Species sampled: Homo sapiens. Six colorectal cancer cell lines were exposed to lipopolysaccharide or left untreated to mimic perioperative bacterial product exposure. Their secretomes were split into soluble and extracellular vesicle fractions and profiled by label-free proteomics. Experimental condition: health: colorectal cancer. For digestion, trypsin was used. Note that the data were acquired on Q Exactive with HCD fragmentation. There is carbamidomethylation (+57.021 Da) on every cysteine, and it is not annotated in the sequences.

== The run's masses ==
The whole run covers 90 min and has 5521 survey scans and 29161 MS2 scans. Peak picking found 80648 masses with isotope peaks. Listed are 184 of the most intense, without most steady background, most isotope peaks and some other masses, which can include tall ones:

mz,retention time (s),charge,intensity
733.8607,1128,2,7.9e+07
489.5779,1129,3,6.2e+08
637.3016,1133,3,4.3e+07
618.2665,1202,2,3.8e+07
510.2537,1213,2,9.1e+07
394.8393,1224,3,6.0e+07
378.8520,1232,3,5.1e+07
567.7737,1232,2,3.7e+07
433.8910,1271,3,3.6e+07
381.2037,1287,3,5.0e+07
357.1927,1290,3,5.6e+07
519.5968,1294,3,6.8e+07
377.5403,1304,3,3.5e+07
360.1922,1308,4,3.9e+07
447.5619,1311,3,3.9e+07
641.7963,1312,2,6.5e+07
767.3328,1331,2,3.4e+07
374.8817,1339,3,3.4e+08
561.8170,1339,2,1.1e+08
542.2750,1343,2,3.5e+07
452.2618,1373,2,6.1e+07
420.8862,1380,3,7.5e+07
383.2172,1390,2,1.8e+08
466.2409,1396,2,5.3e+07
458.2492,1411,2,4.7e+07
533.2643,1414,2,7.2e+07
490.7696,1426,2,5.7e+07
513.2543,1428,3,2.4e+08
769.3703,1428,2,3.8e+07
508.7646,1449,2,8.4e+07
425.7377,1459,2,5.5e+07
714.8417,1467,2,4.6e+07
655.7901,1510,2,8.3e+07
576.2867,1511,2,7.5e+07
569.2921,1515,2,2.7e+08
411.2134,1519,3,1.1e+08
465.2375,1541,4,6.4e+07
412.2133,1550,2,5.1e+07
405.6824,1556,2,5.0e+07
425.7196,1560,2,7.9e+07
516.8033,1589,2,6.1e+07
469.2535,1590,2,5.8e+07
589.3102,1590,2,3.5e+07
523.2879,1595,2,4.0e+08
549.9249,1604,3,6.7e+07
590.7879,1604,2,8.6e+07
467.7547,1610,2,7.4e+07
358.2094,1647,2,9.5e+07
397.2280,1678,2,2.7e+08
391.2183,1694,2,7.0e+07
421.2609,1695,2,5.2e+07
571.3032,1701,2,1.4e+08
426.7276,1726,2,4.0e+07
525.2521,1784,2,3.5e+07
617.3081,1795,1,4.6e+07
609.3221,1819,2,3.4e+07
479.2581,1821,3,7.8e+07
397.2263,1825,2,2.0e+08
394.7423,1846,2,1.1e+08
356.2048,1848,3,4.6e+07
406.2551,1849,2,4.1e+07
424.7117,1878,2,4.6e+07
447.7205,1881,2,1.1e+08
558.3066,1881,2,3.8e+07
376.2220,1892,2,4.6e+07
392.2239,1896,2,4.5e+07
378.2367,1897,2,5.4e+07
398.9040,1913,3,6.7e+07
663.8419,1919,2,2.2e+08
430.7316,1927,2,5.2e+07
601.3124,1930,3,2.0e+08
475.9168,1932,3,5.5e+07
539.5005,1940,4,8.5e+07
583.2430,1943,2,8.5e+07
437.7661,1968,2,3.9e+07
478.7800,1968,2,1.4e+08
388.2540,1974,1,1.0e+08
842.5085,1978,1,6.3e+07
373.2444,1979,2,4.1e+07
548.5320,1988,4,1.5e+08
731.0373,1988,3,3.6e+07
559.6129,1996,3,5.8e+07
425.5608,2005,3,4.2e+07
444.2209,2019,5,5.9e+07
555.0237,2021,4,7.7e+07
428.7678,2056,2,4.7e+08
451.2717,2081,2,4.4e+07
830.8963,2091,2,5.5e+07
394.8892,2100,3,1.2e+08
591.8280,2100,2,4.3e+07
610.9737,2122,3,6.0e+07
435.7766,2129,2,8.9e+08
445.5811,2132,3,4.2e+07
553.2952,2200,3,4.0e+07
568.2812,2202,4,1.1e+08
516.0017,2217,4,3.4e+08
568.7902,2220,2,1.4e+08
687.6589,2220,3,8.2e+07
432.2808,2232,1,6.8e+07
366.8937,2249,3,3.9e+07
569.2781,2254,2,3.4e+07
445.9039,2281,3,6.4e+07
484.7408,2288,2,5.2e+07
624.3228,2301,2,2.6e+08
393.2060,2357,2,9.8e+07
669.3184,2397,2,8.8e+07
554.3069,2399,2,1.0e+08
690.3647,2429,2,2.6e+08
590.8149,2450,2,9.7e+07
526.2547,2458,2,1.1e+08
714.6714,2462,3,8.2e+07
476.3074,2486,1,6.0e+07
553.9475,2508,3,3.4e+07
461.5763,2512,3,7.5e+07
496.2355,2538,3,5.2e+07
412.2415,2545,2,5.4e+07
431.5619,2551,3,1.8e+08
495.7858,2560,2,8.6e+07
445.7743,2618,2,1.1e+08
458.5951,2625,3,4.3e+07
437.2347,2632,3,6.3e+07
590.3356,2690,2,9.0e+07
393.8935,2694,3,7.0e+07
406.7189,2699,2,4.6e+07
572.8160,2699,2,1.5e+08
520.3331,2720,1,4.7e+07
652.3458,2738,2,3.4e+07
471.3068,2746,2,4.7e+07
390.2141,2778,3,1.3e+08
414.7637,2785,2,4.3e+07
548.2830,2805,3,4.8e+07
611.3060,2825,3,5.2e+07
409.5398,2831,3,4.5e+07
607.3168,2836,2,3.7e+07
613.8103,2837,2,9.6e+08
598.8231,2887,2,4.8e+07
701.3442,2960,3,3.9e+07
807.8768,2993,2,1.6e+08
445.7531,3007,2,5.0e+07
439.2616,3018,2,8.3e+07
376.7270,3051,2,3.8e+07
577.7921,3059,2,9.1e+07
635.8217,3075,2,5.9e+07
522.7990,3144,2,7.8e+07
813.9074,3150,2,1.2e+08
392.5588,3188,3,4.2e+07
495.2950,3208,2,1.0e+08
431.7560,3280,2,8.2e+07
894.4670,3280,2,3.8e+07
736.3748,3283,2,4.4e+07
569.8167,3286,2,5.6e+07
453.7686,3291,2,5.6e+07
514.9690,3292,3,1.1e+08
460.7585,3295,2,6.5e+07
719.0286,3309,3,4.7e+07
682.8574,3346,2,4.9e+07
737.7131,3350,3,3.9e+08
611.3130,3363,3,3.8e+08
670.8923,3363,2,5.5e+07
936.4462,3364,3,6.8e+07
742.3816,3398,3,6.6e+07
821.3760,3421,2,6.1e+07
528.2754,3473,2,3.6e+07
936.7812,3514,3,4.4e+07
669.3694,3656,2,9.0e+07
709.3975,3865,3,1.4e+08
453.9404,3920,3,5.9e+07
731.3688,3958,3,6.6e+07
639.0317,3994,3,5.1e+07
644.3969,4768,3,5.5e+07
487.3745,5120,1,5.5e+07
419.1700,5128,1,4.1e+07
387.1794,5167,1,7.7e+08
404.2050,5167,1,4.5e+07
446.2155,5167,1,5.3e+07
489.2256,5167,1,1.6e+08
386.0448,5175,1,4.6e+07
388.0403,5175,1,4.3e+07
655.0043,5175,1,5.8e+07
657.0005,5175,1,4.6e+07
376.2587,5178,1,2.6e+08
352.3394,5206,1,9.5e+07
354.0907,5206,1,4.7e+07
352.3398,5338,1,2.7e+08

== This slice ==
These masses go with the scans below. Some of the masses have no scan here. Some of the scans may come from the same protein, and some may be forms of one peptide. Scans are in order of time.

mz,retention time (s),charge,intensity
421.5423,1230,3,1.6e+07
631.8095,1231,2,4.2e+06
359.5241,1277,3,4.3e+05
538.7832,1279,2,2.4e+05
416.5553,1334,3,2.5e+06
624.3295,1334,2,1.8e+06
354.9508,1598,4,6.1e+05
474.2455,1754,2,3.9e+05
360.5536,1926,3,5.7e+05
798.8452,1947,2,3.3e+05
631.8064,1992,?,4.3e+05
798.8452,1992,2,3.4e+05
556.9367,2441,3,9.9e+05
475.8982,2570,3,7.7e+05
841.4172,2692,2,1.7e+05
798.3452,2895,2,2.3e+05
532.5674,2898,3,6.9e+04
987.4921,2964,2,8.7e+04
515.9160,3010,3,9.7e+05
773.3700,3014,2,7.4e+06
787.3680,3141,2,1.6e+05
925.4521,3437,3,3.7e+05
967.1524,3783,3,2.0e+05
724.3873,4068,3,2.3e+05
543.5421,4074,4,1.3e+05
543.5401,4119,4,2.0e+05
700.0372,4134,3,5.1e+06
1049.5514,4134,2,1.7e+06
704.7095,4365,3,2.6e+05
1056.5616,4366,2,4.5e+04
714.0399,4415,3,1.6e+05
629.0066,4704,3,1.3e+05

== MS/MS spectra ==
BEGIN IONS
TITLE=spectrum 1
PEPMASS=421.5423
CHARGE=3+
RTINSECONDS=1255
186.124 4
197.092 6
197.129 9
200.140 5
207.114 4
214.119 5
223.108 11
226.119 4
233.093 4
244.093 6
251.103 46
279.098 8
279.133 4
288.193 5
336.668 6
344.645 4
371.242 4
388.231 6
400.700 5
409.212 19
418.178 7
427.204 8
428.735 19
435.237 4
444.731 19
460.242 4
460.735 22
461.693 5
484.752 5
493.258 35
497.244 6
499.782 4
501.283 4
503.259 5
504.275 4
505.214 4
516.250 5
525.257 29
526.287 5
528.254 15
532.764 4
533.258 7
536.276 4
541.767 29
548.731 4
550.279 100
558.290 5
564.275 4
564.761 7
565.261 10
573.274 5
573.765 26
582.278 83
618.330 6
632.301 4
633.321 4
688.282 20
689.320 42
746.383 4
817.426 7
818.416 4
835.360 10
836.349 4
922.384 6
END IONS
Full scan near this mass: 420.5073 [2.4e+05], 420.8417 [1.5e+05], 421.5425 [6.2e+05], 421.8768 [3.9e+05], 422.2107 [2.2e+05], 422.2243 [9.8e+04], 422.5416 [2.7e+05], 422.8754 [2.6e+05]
Assignment: VNEAREELM[Oxidation]R - 0.99
Source protein: ADP-ribosylation factor 1 (ARF1, P84077) (or a close relative)
Peaks accounted for:
  186.124 a2
  197.092 b2-NH3
  214.119 b2
  371.242 y3-CH4SO
  428.735 y7-CH4SO++
  435.237 y3
  460.735 y7++
  493.258 y8-CH4SO++
  516.250 y8-H2O++
  525.257 y8++
  550.279 y9-CH4SO++
  564.275 y4
  573.274 y9-H2O++
  573.765 y9-NH3++
  582.278 y9++

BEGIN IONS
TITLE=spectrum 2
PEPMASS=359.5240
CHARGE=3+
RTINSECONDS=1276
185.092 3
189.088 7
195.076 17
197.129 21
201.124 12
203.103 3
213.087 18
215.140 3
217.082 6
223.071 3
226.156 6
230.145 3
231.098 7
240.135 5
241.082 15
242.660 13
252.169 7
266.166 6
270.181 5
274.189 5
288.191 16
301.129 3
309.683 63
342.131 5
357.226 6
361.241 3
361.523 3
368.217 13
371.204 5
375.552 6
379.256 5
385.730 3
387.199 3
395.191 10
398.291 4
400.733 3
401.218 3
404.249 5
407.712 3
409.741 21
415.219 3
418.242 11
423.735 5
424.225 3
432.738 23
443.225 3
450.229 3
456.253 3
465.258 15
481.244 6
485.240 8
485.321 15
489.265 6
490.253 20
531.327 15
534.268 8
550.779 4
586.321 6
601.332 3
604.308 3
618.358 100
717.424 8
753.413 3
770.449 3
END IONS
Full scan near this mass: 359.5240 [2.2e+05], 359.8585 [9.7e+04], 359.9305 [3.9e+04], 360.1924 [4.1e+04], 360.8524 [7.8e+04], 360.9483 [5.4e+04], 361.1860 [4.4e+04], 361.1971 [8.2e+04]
Assignment: EETVSLRKD - 0.99
Source protein: Proteasome subunit beta type-1 (PSMB1, P20618)
Peaks accounted for:
  201.124 internal TV
  231.098 a2
  241.082 b2-H2O
  266.166 y4++
  309.683 y5++
  342.131 b3-H2O
  357.226 internal SLR
  398.291 internal LRK
  400.733 y7-H2O++
  401.218 y3-NH3
  409.741 y7++
  418.242 y3
  465.258 y8-H2O++
  485.321 internal SLRK
  531.327 y4
  601.332 y5-NH3
  618.358 y5
  717.424 y6

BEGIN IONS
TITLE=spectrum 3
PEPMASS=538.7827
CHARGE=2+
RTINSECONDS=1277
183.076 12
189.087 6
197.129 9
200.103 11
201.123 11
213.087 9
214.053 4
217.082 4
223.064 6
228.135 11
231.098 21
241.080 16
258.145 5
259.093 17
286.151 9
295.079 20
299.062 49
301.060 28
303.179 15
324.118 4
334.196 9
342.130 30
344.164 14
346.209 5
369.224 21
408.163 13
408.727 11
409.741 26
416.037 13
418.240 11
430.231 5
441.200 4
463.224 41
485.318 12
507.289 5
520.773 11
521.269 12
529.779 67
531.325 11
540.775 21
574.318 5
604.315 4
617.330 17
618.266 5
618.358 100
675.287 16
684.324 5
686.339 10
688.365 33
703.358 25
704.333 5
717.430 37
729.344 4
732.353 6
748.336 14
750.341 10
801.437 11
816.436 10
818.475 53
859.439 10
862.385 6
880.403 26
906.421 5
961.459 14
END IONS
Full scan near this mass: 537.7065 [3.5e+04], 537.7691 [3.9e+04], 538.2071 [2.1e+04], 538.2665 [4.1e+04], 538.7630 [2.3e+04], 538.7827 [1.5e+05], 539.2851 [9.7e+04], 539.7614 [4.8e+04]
The same neutral mass as scan 2, in a different charge state and at about the same time. The peaks in common include that scan's y3, y4, y5, y6 and y7++.
Assignment: EETVSLRKD - 0.99
Source protein: Proteasome subunit beta type-1 (PSMB1, P20618)
Peaks accounted for:
  231.098 a2
  241.080 b2-H2O
  259.093 b2
  342.130 b3-H2O
  409.741 y7++
  418.240 y3
  441.200 b4-H2O
  485.318 internal SLRK
  529.779 p-H2O++
  531.325 y4
  618.358 y5
  717.430 y6
  818.475 y7

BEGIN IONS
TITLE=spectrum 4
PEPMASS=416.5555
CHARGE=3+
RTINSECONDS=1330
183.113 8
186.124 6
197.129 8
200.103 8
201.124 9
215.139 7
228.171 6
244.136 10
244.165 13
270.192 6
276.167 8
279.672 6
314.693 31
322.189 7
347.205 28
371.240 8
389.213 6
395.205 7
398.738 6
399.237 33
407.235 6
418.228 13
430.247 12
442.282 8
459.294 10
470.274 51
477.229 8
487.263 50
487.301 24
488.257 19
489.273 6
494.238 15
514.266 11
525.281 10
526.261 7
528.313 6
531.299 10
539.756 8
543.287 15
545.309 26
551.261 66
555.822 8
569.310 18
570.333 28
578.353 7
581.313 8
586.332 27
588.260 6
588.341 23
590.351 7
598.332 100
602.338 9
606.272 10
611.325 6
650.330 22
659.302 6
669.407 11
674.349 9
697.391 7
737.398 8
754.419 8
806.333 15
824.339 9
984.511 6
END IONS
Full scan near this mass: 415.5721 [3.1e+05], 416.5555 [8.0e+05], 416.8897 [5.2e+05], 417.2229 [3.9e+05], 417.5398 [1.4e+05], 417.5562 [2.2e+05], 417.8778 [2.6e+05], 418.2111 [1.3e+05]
Assignment: RLEAQVGM[Oxidation]ATR - 0.99
Source protein: Tumor necrosis factor receptor superfamily member 19L (RELT, Q969Z4)
Peaks accounted for:
  270.192 b2
  276.167 y2
  347.205 y3
  371.240 a3
  399.237 b3
  470.274 b4
  487.263 y5-CH4SO
  494.238 y4
  551.261 y5
  570.333 a5
  581.313 b5-NH3
  586.332 y6-CH4SO
  598.332 b5
  650.330 y6
  669.407 a6
  697.391 b6
  737.398 b7-NH3
  754.419 b7

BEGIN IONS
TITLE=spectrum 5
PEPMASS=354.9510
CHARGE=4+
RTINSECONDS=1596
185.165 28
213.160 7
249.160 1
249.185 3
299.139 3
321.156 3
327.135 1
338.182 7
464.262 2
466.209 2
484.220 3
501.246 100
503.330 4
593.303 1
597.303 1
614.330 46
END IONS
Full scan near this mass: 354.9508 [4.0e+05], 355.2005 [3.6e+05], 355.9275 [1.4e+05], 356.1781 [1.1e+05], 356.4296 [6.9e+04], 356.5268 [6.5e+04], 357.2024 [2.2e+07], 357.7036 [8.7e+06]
Assignment: EGIREETVSLRK - 0.60
Source protein: Proteasome subunit beta type-1 (PSMB1, P20618), if the peptide is right
Peaks accounted for:
  501.246 b9++
  503.330 y4

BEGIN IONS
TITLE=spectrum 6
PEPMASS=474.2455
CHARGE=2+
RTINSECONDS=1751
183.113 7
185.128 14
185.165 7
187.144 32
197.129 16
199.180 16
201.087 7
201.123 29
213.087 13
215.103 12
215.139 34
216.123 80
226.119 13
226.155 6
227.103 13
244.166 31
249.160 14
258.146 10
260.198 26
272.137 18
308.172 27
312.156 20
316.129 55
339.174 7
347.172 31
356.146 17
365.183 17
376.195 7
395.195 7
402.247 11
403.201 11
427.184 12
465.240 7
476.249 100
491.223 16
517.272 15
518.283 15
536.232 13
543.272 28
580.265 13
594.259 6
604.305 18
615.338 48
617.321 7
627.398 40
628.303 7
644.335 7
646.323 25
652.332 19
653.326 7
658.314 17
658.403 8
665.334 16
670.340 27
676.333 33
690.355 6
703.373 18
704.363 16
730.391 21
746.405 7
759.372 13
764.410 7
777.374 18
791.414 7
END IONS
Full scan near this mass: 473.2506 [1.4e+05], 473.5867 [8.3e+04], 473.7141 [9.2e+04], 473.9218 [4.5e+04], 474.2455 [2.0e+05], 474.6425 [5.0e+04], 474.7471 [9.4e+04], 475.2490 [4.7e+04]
Assignment: VATPVDW[Dioxidation]K - 0.35
Source protein: Peroxiredoxin-6 (PRDX6, P30041), if the peptide is right
Peaks accounted for:
  244.166 a3
  347.172 y2-H2O
  365.183 y2
  465.240 p-H2O++
  658.314 y5-H2O
  676.333 y5
  759.372 y6-H2O
  777.374 y6

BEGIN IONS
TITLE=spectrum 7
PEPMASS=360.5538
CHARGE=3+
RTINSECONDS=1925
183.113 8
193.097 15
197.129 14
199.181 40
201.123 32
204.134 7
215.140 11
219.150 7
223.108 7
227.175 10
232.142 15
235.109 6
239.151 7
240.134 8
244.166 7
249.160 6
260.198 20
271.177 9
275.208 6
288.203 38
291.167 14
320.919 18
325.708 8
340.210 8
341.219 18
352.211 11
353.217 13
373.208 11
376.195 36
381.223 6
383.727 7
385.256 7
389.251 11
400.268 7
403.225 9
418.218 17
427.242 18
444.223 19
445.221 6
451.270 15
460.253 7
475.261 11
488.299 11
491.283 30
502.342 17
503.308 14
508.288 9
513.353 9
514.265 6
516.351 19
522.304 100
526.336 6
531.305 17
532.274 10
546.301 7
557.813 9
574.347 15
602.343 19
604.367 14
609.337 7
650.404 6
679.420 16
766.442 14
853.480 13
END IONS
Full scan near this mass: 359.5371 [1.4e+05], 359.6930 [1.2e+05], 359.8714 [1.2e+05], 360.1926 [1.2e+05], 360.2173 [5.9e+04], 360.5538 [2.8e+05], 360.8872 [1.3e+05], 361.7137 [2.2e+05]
Assignment: LLSSYLQKK - 0.99
Source protein: Thymidylate kinase (DTYMK, P23919)
Peaks accounted for:
  199.181 a2
  227.175 b2
  275.208 y2
  340.210 y5++
  383.727 y6++
  385.256 y3-H2O
  427.242 y7++
  516.351 y4
  679.420 y5
  766.442 y6
  853.480 y7

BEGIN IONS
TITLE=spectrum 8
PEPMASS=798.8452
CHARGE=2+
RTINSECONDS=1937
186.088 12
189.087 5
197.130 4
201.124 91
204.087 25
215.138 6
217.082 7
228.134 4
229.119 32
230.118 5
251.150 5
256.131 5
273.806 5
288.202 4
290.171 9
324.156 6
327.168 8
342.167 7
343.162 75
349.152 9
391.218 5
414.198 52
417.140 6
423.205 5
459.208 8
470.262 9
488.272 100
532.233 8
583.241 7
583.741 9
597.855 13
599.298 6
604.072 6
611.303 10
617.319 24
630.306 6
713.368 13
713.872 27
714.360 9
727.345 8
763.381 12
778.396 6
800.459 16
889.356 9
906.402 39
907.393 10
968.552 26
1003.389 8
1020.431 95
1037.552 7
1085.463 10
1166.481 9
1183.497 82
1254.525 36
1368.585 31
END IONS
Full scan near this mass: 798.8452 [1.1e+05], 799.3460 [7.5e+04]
Assignment: DINAYNCEEPTE[Methyl]K - 0.90
Source protein: Peroxiredoxin-6 (PRDX6, P30041)
Peaks accounted for:
  186.088 internal NA
  201.124 a2
  228.134 internal IN
  229.119 b2
  290.171 y2
  324.156 internal PTE[Methyl]-H2O
  342.167 internal PTE[Methyl]
  343.162 b3
  349.152 internal NAY
  391.218 y3
  414.198 b4
  470.262 y4-H2O
  488.272 y4
  583.241 y9-H2O++
  583.741 y9-NH3++
  599.298 y5-H2O
  617.319 y5
  889.356 y7-NH3
  906.402 y7
  1020.431 y8
  1166.481 y9-NH3
  1183.497 y9
  1254.525 y10
  1368.585 y11

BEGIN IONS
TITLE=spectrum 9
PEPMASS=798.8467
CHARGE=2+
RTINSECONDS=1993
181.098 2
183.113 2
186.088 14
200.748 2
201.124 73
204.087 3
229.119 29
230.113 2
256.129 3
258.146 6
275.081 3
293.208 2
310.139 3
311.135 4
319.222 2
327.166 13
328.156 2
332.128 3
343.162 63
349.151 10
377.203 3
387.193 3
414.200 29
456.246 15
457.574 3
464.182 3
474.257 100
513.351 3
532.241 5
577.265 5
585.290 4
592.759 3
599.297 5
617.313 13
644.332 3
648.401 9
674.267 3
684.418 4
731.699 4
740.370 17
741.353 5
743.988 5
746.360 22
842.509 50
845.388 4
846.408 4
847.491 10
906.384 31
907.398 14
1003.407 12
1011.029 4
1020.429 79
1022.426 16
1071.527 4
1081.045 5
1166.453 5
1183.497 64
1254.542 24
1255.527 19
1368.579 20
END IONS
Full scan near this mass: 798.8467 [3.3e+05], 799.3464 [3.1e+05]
Same precursor as scan 8. A modification may sit on another residue here, which would move the fragments between the two sites. Shared peaks include scan 8's b3, b4, y5, y7, y8, y9, y10 and y11.
Assignment: DINAYNCEE[Methyl]PTEK - 0.85; else DINAYNCE[Methyl]EPTEK - 0.05
Too few site-determining ions to place the modification firmly.
Source protein: Peroxiredoxin-6 (PRDX6, P30041)
Peaks accounted for (best match):
  186.088 internal NA
  201.124 a2
  229.119 b2
  258.146 y2-H2O
  275.081 internal NC
  343.162 b3
  349.151 internal NAY
  377.203 y3
  414.200 b4
  456.246 y4-H2O
  474.257 y4
  577.265 b5
  617.313 y5
  746.360 y6
  906.384 y7
  1003.407 y8-NH3
  1020.429 y8
  1183.497 y9
  1254.542 y10
  1368.579 y11

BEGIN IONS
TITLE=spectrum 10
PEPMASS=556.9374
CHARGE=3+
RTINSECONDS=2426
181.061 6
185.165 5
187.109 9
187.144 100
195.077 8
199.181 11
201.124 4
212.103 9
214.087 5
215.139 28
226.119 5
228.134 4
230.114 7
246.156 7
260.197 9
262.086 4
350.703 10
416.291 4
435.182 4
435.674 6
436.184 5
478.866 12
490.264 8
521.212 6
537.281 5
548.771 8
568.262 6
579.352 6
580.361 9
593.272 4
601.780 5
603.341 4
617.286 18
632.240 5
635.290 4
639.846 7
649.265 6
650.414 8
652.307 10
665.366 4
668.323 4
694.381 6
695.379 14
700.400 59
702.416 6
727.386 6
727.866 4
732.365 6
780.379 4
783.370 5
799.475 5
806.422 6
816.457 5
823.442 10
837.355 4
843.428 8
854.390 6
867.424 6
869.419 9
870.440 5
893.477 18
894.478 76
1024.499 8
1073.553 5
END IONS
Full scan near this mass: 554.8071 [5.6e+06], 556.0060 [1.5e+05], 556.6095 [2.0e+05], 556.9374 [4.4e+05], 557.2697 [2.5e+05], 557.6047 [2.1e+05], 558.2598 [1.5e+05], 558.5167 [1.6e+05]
Assignment: NM[Oxidation]Q[Deamidated]NVEHVPLSLDR - 0.45; else N[Deamidated]M[Oxidation]QNVEHVPLSLDR - 0.10; else NM[Oxidation]QN[Deamidated]VEHVPLSLDR - 0.05
Too few site-determining ions to place the modification firmly.
Source protein: Proteasome subunit beta type-1 (PSMB1, P20618), if the peptide is right
Peaks accounted for (best match):
  262.086 b2
  350.703 y6++
  435.674 b7++
  490.264 y4
  603.341 y5
  639.846 y11++
  700.400 y6
  799.475 y7

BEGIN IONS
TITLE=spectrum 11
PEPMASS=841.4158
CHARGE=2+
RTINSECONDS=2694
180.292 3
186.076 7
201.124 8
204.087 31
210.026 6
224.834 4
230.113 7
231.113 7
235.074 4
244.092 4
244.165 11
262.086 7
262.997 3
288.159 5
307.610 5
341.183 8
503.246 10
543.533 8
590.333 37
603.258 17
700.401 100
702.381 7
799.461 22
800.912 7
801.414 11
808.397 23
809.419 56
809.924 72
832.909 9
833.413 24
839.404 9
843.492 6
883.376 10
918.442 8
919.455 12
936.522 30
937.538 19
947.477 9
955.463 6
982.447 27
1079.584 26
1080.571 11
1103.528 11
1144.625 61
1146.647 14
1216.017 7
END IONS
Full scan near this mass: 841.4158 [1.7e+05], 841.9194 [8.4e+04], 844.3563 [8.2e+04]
Assignment: NM[Oxidation]QNVE[Methyl]HVPLSLDR - 0.40
Source protein: Proteasome subunit beta type-1 (PSMB1, P20618), if the peptide is right
Peaks accounted for:
  262.086 b2
  603.258 b5
  700.401 y6
  702.381 y12-NH3++
  799.461 y7
  809.419 p-CH4SO++
  809.924 p-CH4SO++ isotope
  832.909 p-NH3++
  883.376 b7
  918.442 b8-CH4SO
  936.522 y8
  982.447 b8
  1079.584 y9

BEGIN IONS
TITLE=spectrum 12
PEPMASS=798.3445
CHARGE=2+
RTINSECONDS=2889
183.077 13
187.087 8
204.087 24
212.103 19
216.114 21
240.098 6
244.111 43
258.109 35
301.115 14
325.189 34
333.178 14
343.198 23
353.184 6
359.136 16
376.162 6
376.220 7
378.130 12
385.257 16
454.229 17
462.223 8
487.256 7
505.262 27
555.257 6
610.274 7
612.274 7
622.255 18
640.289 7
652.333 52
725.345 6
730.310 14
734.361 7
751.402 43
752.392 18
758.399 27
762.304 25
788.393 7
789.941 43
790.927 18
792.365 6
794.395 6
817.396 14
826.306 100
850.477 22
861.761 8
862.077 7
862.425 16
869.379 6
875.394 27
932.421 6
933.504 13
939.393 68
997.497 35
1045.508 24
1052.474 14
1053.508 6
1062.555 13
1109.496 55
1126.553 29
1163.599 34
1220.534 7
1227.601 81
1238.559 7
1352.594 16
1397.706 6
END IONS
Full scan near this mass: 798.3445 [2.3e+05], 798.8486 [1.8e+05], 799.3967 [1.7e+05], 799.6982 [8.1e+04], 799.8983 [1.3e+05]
Assignment: GWDQGLLGM[Oxidation]CEGEK - 0.99
Source protein: Peptidyl-prolyl cis-trans isomerase FKBP2 (FKBP2, P26885)
Peaks accounted for:
  216.114 a2
  244.111 b2
  301.115 internal DQG
  333.178 y3
  359.136 b3
  462.223 y4
  555.257 y10++
  610.274 y11-H2O++
  622.255 y5
  826.306 y7
  875.394 y8-CH4SO
  939.393 y8
  1045.508 y10-CH4SO
  1052.474 y9
  1109.496 y10
  1220.534 y11-NH3
  1352.594 y12

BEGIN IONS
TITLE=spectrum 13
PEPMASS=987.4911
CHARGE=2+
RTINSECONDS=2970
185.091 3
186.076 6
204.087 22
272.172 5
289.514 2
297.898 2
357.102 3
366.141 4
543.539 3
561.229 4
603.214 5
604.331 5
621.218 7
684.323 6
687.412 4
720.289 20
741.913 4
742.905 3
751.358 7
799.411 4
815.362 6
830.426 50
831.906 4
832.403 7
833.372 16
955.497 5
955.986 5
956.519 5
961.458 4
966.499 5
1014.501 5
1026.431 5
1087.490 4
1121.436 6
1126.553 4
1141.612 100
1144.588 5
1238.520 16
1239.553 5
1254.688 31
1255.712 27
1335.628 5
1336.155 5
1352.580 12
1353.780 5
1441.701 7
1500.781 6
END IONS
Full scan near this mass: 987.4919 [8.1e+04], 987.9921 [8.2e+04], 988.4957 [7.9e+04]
Assignment: DGDSVM[Oxidation]VLPTIPEEEAKK - 0.90
Source protein: Peroxiredoxin-6 (PRDX6, P30041)
Peaks accounted for:
  357.102 b4-H2O
  603.214 b6-H2O
  604.331 y5
  621.218 b6
  684.323 internal PEEEAK
  720.289 b7
  815.362 b8-H2O
  830.426 y7
  833.372 b8
  955.497 p-CH4SO++
  1126.553 b11-H2O
  1141.612 y10
  1254.688 y11
  1353.780 y12
  1500.781 y13

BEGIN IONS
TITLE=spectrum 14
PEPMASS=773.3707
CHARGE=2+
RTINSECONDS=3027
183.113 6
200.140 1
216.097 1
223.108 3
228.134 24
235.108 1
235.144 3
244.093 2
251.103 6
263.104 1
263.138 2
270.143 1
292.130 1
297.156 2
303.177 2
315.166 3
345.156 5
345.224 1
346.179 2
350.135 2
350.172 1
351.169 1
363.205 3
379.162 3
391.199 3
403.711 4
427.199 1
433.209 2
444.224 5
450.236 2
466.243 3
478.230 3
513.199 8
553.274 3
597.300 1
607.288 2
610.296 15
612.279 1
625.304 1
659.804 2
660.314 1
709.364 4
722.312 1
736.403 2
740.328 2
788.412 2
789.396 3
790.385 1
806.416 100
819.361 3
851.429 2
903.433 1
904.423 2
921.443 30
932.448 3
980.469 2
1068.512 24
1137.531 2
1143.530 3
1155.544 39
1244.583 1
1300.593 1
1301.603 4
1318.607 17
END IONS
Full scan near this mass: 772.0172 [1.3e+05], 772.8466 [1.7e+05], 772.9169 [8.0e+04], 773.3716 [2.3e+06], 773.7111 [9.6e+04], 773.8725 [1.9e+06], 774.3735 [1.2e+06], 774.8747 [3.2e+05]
Assignment: GAVYSFDPVGSYQR - 0.99
Source protein: Proteasome subunit beta type-1 (PSMB1, P20618)
Peaks accounted for:
  200.140 a3
  223.108 internal YS-CO
  228.134 b3
  235.108 internal SF
  235.144 internal VY-CO
  251.103 internal YS
  263.104 internal FD
  263.138 internal VY
  292.130 internal YQ
  303.177 y2
  350.135 internal SFD
  350.172 internal VYS
  363.205 a4
  379.162 internal SYQ
  391.199 b4
  403.711 y7++
  450.236 a5
  466.243 y3
  478.230 b5
  513.199 internal YSFD
  553.274 y4
  597.300 a6
  607.288 b6-H2O
  610.296 y5
  625.304 b6
  659.804 y11++
  709.364 y6
  722.312 b7-H2O
  740.328 b7
  788.412 y7-H2O
  789.396 y7-NH3
  806.416 y7
  819.361 b8-H2O
  903.433 y8-H2O
  904.423 y8-NH3
  921.443 y8
  1068.512 y9
  1137.531 y10-H2O
  1155.544 y10
  1300.593 y11-H2O
  1318.607 y11

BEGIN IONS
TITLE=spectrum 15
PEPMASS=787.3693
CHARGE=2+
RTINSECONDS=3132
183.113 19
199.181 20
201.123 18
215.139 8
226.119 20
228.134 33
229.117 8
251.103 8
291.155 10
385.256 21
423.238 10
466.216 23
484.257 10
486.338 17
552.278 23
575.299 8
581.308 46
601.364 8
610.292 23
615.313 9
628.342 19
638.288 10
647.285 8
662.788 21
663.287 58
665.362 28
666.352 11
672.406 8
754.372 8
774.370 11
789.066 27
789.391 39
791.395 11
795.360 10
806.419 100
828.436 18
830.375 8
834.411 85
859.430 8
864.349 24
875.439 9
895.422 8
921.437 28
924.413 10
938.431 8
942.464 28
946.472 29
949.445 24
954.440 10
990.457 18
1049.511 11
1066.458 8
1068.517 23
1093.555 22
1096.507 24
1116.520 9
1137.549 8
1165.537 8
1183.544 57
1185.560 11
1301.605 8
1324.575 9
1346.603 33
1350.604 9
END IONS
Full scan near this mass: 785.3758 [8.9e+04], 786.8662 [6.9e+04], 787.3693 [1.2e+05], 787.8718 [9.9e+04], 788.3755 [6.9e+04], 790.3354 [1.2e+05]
Assignment: GAVYS[Formyl]FDPVGSYQR - 0.25; else GAVYSFDPVGS[Formyl]YQR - 0.15
Too few site-determining ions to place the modification firmly.
Source protein: Proteasome subunit beta type-1 (PSMB1, P20618), if the peptide is right
Peaks accounted for (best match):
  228.134 b3
  610.292 y5
  789.391 y7-NH3
  806.419 y7
  921.437 y8
  1068.517 y9
  1165.537 y10-H2O
  1183.544 y10
  1346.603 y11

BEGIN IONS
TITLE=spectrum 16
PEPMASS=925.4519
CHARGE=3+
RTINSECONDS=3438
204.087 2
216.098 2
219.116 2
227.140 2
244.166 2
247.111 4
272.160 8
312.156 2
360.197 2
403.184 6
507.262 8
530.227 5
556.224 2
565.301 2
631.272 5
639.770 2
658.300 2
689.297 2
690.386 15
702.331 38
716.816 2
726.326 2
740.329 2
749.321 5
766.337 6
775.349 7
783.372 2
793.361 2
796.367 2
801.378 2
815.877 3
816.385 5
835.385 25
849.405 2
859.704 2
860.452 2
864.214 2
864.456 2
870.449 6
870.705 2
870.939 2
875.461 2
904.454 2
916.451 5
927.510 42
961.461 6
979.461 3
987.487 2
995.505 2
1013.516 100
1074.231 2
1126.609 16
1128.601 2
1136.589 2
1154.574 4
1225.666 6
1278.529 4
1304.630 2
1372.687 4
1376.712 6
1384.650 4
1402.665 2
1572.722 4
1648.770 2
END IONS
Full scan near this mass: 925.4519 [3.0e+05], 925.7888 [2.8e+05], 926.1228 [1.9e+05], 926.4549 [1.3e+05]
Assignment: VATPVDW[Dioxidation]KDGDSVM[Oxidation]VLPTIPEEEAK - 0.40
Source protein: Peroxiredoxin-6 (PRDX6, P30041), if the peptide is right
Peaks accounted for:
  219.116 internal VM[Oxidation]-CO
  244.166 a3
  247.111 internal VM[Oxidation]
  272.160 b3
  312.156 internal PVD
  360.197 internal M[Oxidation]VL
  507.262 y9++
  530.227 internal PVDW[Dioxidation]
  556.224 internal PEEEA
  565.301 b6-H2O
  702.331 y6
  766.337 b14-H2O++
  775.349 b14++
  783.372 b7-H2O
  801.378 b7
  815.877 b15-H2O++
  916.451 y8
  987.487 y18++
  995.505 y9-H2O
  1013.516 y9
  1126.609 y10
  1225.666 y11
  1372.687 y12
  1384.650 b13-H2O
  1402.665 b13
  1648.770 b15

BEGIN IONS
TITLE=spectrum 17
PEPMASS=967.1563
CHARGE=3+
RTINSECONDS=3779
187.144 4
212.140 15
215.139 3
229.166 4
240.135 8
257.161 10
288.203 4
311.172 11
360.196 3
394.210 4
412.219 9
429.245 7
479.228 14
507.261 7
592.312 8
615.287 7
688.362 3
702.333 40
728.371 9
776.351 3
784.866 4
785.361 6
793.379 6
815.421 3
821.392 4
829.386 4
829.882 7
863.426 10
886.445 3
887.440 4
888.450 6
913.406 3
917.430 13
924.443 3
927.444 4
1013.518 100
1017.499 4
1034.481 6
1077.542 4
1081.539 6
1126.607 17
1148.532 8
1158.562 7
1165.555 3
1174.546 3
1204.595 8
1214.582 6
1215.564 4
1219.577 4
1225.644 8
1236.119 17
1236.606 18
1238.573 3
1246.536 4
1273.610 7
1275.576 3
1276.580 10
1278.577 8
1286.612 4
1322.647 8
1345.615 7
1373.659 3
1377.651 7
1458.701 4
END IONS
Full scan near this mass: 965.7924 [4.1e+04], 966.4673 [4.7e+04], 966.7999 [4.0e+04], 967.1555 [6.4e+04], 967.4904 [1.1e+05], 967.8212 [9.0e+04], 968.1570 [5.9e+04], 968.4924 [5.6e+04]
Assignment: R[Deamidated]VATPVDWKDGDSVM[Oxidation]VLPTIPEEEAK - 0.35
Source protein: Peroxiredoxin-6 (PRDX6, P30041), if the peptide is right
Peaks accounted for:
  187.144 internal TI-CO
  215.139 internal TI
  229.166 a2
  240.135 b2-NH3
  257.161 b2
  311.172 b3-NH3
  360.196 internal M[Oxidation]VL
  412.219 b4-NH3
  429.245 b4
  507.261 y9++
  702.333 y6
  815.421 y7
  829.386 b15-NH3++
  829.882 b15-NH3++ isotope
  887.440 b16++
  1013.518 y9
  1126.607 y10
  1225.644 y11
  1236.119 y22++
  1286.612 y23++

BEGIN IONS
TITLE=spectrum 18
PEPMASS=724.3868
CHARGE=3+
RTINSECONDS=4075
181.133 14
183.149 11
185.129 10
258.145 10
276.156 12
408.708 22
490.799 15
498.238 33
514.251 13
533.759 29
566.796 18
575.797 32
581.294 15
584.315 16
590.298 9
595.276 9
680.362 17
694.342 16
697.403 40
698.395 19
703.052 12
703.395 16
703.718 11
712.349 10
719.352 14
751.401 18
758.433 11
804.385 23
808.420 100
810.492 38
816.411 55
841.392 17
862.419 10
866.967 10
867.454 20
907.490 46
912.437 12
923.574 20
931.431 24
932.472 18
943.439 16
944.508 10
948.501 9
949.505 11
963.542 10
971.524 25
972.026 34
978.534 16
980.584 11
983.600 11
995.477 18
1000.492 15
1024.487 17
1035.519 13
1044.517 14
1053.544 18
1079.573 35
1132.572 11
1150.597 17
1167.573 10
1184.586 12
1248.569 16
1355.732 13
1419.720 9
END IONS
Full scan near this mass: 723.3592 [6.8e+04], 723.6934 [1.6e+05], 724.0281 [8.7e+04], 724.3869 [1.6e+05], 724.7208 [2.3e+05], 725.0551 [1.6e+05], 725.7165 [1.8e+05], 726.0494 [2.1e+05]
Assignment: NRELAILLGM[Oxidation]LDPAEKDEK - 0.99
Source protein: Peroxiredoxin-6 (PRDX6, P30041)
Peaks accounted for:
  258.145 y2-H2O
  276.156 y2
  408.708 y7++
  490.799 b9++
  514.251 y9-NH3++
  584.315 b5
  680.362 b6-NH3
  697.403 b6
  703.052 p-CH4SO+++
  719.352 y6
  810.492 b7
  816.411 y7
  923.574 b8
  931.431 y8
  948.501 b17++
  980.584 b9
  1044.517 y9
  1184.586 y11-CH4SO
  1248.569 y11
  1355.732 b12

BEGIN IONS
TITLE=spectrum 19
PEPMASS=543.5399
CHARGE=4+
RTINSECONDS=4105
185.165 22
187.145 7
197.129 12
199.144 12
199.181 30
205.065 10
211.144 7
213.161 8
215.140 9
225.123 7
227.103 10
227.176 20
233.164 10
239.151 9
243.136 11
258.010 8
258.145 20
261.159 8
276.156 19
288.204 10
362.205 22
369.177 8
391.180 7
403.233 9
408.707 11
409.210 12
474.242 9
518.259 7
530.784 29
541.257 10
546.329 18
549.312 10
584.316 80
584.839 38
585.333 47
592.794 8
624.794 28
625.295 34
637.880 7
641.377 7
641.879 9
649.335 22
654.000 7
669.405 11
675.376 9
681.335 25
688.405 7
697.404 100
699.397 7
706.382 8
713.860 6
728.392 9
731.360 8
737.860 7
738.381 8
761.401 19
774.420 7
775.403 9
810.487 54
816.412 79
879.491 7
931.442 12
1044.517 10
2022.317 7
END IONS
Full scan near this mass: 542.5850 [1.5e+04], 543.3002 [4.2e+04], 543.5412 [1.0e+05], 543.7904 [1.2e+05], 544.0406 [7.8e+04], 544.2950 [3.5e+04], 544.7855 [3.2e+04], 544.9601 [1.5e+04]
The same neutral mass as scan 18, at another charge. Recurring here: scan 18's b5, b6, b7, y2, y7, y7++, y8 and y9.
Assignment: NRELAILLGM[Oxidation]LDPAEKDEK - 0.99
Source protein: Peroxiredoxin-6 (PRDX6, P30041)
Peaks accounted for:
  199.181 internal IL-CO
  205.065 internal GM[Oxidation]
  215.140 internal EL-CO
  225.123 internal EL-H2O
  227.176 internal IL
  243.136 internal EL
  258.145 y2-H2O
  276.156 y2
  391.180 y3
  408.707 y7++
  409.210 y7++ isotope
  584.316 b5
  592.794 y11-CH4SO++
  624.794 y11++
  625.295 y11++ isotope
  649.335 y12-CH4SO++
  669.405 a6
  681.335 y12++
  697.404 b6
  810.487 b7
  816.412 y7
  931.442 y8
  1044.517 y9

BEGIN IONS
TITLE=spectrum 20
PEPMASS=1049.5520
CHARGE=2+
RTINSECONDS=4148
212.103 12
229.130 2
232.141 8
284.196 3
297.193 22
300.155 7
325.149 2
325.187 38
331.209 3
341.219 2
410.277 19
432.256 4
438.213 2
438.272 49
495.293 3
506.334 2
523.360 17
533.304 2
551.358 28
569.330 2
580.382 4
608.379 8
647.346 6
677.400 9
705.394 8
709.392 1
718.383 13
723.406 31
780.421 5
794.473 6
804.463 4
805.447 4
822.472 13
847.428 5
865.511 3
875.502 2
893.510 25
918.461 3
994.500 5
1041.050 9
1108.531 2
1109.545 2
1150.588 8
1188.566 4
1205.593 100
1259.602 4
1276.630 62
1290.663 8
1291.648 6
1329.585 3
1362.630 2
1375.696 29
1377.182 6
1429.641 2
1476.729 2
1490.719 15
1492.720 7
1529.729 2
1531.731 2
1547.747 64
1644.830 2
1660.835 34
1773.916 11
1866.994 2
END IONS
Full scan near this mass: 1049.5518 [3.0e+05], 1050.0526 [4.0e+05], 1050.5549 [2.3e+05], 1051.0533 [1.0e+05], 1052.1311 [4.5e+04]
Assignment: PGGLLLGDVAPNFEANTTVGR - 0.99
Source protein: Peroxiredoxin-6 (PRDX6, P30041)
Peaks accounted for:
  212.103 b3
  232.141 y2
  284.196 internal GLL
  297.193 a4
  325.187 b4
  331.209 y3
  341.219 internal GGLL
  410.277 a5
  432.256 y4
  438.272 b5
  523.360 a6
  533.304 y5
  551.358 b6
  580.382 a7
  608.379 b7
  647.346 y6
  705.394 b8-H2O
  718.383 y7
  723.406 b8
  794.473 a9
  804.463 b9-H2O
  822.472 b9
  847.428 y8
  865.511 a10
  875.502 b10-H2O
  893.510 b10
  994.500 y9
  1108.531 y10
  1188.566 y11-NH3
  1205.593 y11
  1259.602 y12-NH3
  1276.630 y12
  1375.696 y13
  1490.719 y14
  1529.729 y15-H2O
  1547.747 y15
  1660.835 y16
  1773.916 y17

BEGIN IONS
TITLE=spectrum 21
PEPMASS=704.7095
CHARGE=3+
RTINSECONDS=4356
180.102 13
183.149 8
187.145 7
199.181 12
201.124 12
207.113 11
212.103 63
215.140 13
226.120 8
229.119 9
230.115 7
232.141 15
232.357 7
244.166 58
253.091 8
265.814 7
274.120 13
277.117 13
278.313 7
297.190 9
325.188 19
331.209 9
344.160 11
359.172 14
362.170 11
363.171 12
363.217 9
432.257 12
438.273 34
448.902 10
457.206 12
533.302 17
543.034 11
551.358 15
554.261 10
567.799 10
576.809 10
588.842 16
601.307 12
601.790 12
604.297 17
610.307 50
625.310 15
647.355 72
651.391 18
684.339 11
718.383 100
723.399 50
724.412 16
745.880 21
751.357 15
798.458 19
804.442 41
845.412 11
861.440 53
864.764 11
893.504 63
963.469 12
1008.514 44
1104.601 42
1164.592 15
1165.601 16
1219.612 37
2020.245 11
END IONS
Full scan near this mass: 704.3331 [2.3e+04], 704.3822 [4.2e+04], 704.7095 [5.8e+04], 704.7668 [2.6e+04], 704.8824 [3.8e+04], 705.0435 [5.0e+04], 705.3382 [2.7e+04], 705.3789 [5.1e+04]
Relative to scan 20, the neutral mass is about 14.02 Da heavier. Recurring here: scan 20's b8, b10, y2, y3, y4, y5, y6 and y7. Shifted by that mass: that scan's y8 to 861.440, y9 to 1008.514, y11 to 1219.612.
Assignment: PGGLLLGDVAPNFE[Methyl]ANTTVGR - 0.90
Source protein: Peroxiredoxin-6 (PRDX6, P30041)
Peaks accounted for:
  201.124 internal TV
  212.103 b3
  232.141 y2
  325.188 b4
  331.209 y3
  344.160 internal FE[Methyl]A-H2O
  359.172 internal PNF
  362.170 internal FE[Methyl]A
  432.257 y4
  438.273 b5
  533.302 y5
  551.358 b6
  601.307 y11-H2O++
  601.790 y11-NH3++
  610.307 y11++
  647.355 y6
  718.383 y7
  723.399 b8
  861.440 y8
  893.504 b10
  1008.514 y9
  1104.601 b12
  1219.612 y11

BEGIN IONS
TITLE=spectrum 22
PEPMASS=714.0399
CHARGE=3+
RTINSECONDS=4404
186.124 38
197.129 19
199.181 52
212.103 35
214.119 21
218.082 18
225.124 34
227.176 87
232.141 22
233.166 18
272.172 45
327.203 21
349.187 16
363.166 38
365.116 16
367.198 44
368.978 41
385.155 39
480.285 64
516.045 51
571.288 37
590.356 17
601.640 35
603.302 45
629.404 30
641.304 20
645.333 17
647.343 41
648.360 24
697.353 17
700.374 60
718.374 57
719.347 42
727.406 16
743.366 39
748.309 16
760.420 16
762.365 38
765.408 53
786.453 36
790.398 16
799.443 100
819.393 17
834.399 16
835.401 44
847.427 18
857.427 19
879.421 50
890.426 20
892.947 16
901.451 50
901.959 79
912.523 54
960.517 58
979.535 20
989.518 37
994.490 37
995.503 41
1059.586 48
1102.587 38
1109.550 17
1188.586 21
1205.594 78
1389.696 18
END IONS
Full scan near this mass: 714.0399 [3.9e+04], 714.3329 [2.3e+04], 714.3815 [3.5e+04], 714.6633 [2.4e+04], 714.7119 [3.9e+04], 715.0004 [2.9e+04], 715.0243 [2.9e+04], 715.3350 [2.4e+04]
Relative to scan 20, this peptide measures about 42.01 Da heavier. The peaks in common include scan 20's y2, y6, y7, y8, y9 and y11. Moved by the same mass: scan 20's b4 to 367.198, b5 to 480.285, b8 to 765.408.
Assignment: [Acetyl]-PGGLLLGDVAPNFEANTTVGR - 0.90
Source protein: Peroxiredoxin-6 (PRDX6, P30041)
Peaks accounted for:
  232.141 y2
  349.187 b4-H2O
  367.198 b4
  480.285 b5
  603.302 y11++
  647.343 y6
  700.374 y7-H2O
  718.374 y7
  765.408 b8
  847.427 y8
  994.490 y9
  1188.586 y11-NH3
  1205.594 y11

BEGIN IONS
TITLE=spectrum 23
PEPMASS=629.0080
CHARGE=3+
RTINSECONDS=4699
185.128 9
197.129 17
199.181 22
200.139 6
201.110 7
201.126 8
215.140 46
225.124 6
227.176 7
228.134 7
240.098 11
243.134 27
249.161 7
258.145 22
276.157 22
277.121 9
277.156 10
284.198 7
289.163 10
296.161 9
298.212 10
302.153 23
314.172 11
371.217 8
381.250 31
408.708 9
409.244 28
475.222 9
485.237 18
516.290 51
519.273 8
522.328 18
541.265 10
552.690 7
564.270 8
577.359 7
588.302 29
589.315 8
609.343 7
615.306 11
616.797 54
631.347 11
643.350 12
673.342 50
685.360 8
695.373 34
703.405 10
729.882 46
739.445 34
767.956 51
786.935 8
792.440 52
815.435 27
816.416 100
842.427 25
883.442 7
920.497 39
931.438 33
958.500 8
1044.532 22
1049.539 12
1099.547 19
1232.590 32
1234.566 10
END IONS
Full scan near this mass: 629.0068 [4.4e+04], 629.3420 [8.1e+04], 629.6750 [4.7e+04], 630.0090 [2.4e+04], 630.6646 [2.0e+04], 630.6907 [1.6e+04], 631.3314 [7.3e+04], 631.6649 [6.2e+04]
Compared with scan 19, this peptide measures about 286.13 Da lighter. Recurring here: that scan's y2, y7, y7++, y8 and y9.
Assignment: ELAILLGMLDPAEKDEK - 0.99
Source protein: Peroxiredoxin-6 (PRDX6, P30041)
Peaks accounted for:
  185.128 internal LA
  199.181 internal IL-CO
  215.140 a2
  225.124 b2-H2O
  227.176 internal IL
  243.134 b2
  258.145 y2-H2O
  276.157 y2
  284.198 internal LLG
  296.161 b3-H2O
  298.212 internal LAI
  302.153 internal LGM
  314.172 b3
  408.708 y7++
  409.244 b4-H2O
  519.273 y4
  522.328 b5-H2O
  541.265 internal PAEKD
  616.797 y11++
  673.342 y12++
  729.882 y13++
  816.416 y7
  931.438 y8
  1044.532 y9
  1232.590 y11

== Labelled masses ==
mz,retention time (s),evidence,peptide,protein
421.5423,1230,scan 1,VNEAREELM[Oxidation]R,ARF1 (or a close relative)
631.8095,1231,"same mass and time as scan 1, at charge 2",VNEAREELM[Oxidation]R,ARF1 (or a close relative)
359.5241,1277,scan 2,EETVSLRKD,PSMB1
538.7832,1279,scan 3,EETVSLRKD,PSMB1
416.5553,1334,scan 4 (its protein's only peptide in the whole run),RLEAQVGM[Oxidation]ATR,RELT (rests on one peptide)
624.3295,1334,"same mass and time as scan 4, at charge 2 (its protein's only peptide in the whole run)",RLEAQVGM[Oxidation]ATR,RELT (rests on one peptide)
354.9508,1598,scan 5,EGIREETVSLRK (uncertain),"PSMB1, if the peptide is right"
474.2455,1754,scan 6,VATPVDW[Dioxidation]K (only a guess),"PRDX6, if the peptide is right"
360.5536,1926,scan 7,LLSSYLQKK,DTYMK
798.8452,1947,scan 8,DINAYNCEEPTE[Methyl]K,PRDX6
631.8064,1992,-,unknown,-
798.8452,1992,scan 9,DINAYNCEE[Methyl]PTEK (site uncertain),PRDX6
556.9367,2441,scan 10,NM[Oxidation]Q[Deamidated]NVEHVPLSLDR (only a guess),"PSMB1, if the peptide is right"
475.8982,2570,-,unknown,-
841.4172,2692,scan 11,NM[Oxidation]QNVE[Methyl]HVPLSLDR (only a guess),"PSMB1, if the peptide is right"
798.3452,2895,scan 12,GWDQGLLGM[Oxidation]CEGEK,FKBP2
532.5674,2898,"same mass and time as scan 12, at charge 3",GWDQGLLGM[Oxidation]CEGEK,FKBP2
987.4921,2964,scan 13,DGDSVM[Oxidation]VLPTIPEEEAKK,PRDX6
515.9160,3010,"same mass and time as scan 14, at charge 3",GAVYSFDPVGSYQR,PSMB1
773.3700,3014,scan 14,GAVYSFDPVGSYQR,PSMB1
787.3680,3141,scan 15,GAVYS[Formyl]FDPVGSYQR (only a guess),"PSMB1, if the peptide is right"
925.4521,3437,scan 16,VATPVDW[Dioxidation]KDGDSVM[Oxidation]VLPTIPEEEAK (only a guess),"PRDX6, if the peptide is right"
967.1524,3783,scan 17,R[Deamidated]VATPVDWKDGDSVM[Oxidation]VLPTIPEEEAK (only a guess),"PRDX6, if the peptide is right"
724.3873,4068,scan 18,NRELAILLGM[Oxidation]LDPAEKDEK,PRDX6
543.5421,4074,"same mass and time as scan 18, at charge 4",NRELAILLGM[Oxidation]LDPAEKDEK,PRDX6
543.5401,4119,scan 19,NRELAILLGM[Oxidation]LDPAEKDEK,PRDX6
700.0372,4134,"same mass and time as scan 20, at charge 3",PGGLLLGDVAPNFEANTTVGR,PRDX6
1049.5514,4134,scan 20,PGGLLLGDVAPNFEANTTVGR,PRDX6
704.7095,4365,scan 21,PGGLLLGDVAPNFE[Methyl]ANTTVGR,PRDX6
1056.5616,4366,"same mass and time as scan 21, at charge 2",PGGLLLGDVAPNFE[Methyl]ANTTVGR,PRDX6
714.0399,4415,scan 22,[Acetyl]-PGGLLLGDVAPNFEANTTVGR,PRDX6
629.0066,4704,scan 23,ELAILLGMLDPAEKDEK,PRDX6

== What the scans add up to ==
- Scans 2, 3 and 14: 2 peptides of Proteasome subunit beta type-1 (PSMB1, P20618). These scans cover residues 147-160 and 233-241 of its 241 residues. Scans 5, 10, 11 and 15 may belong here too.
- Scans 8, 9, 13, 18, 19, 20, 21, 22 and 23: 5 peptides of Peroxiredoxin-6 (PRDX6, P30041). These scans cover residues 2-22, 85-97, 107-125 and 183-200 of its 224 residues. Scans 6, 16 and 17 may belong here too.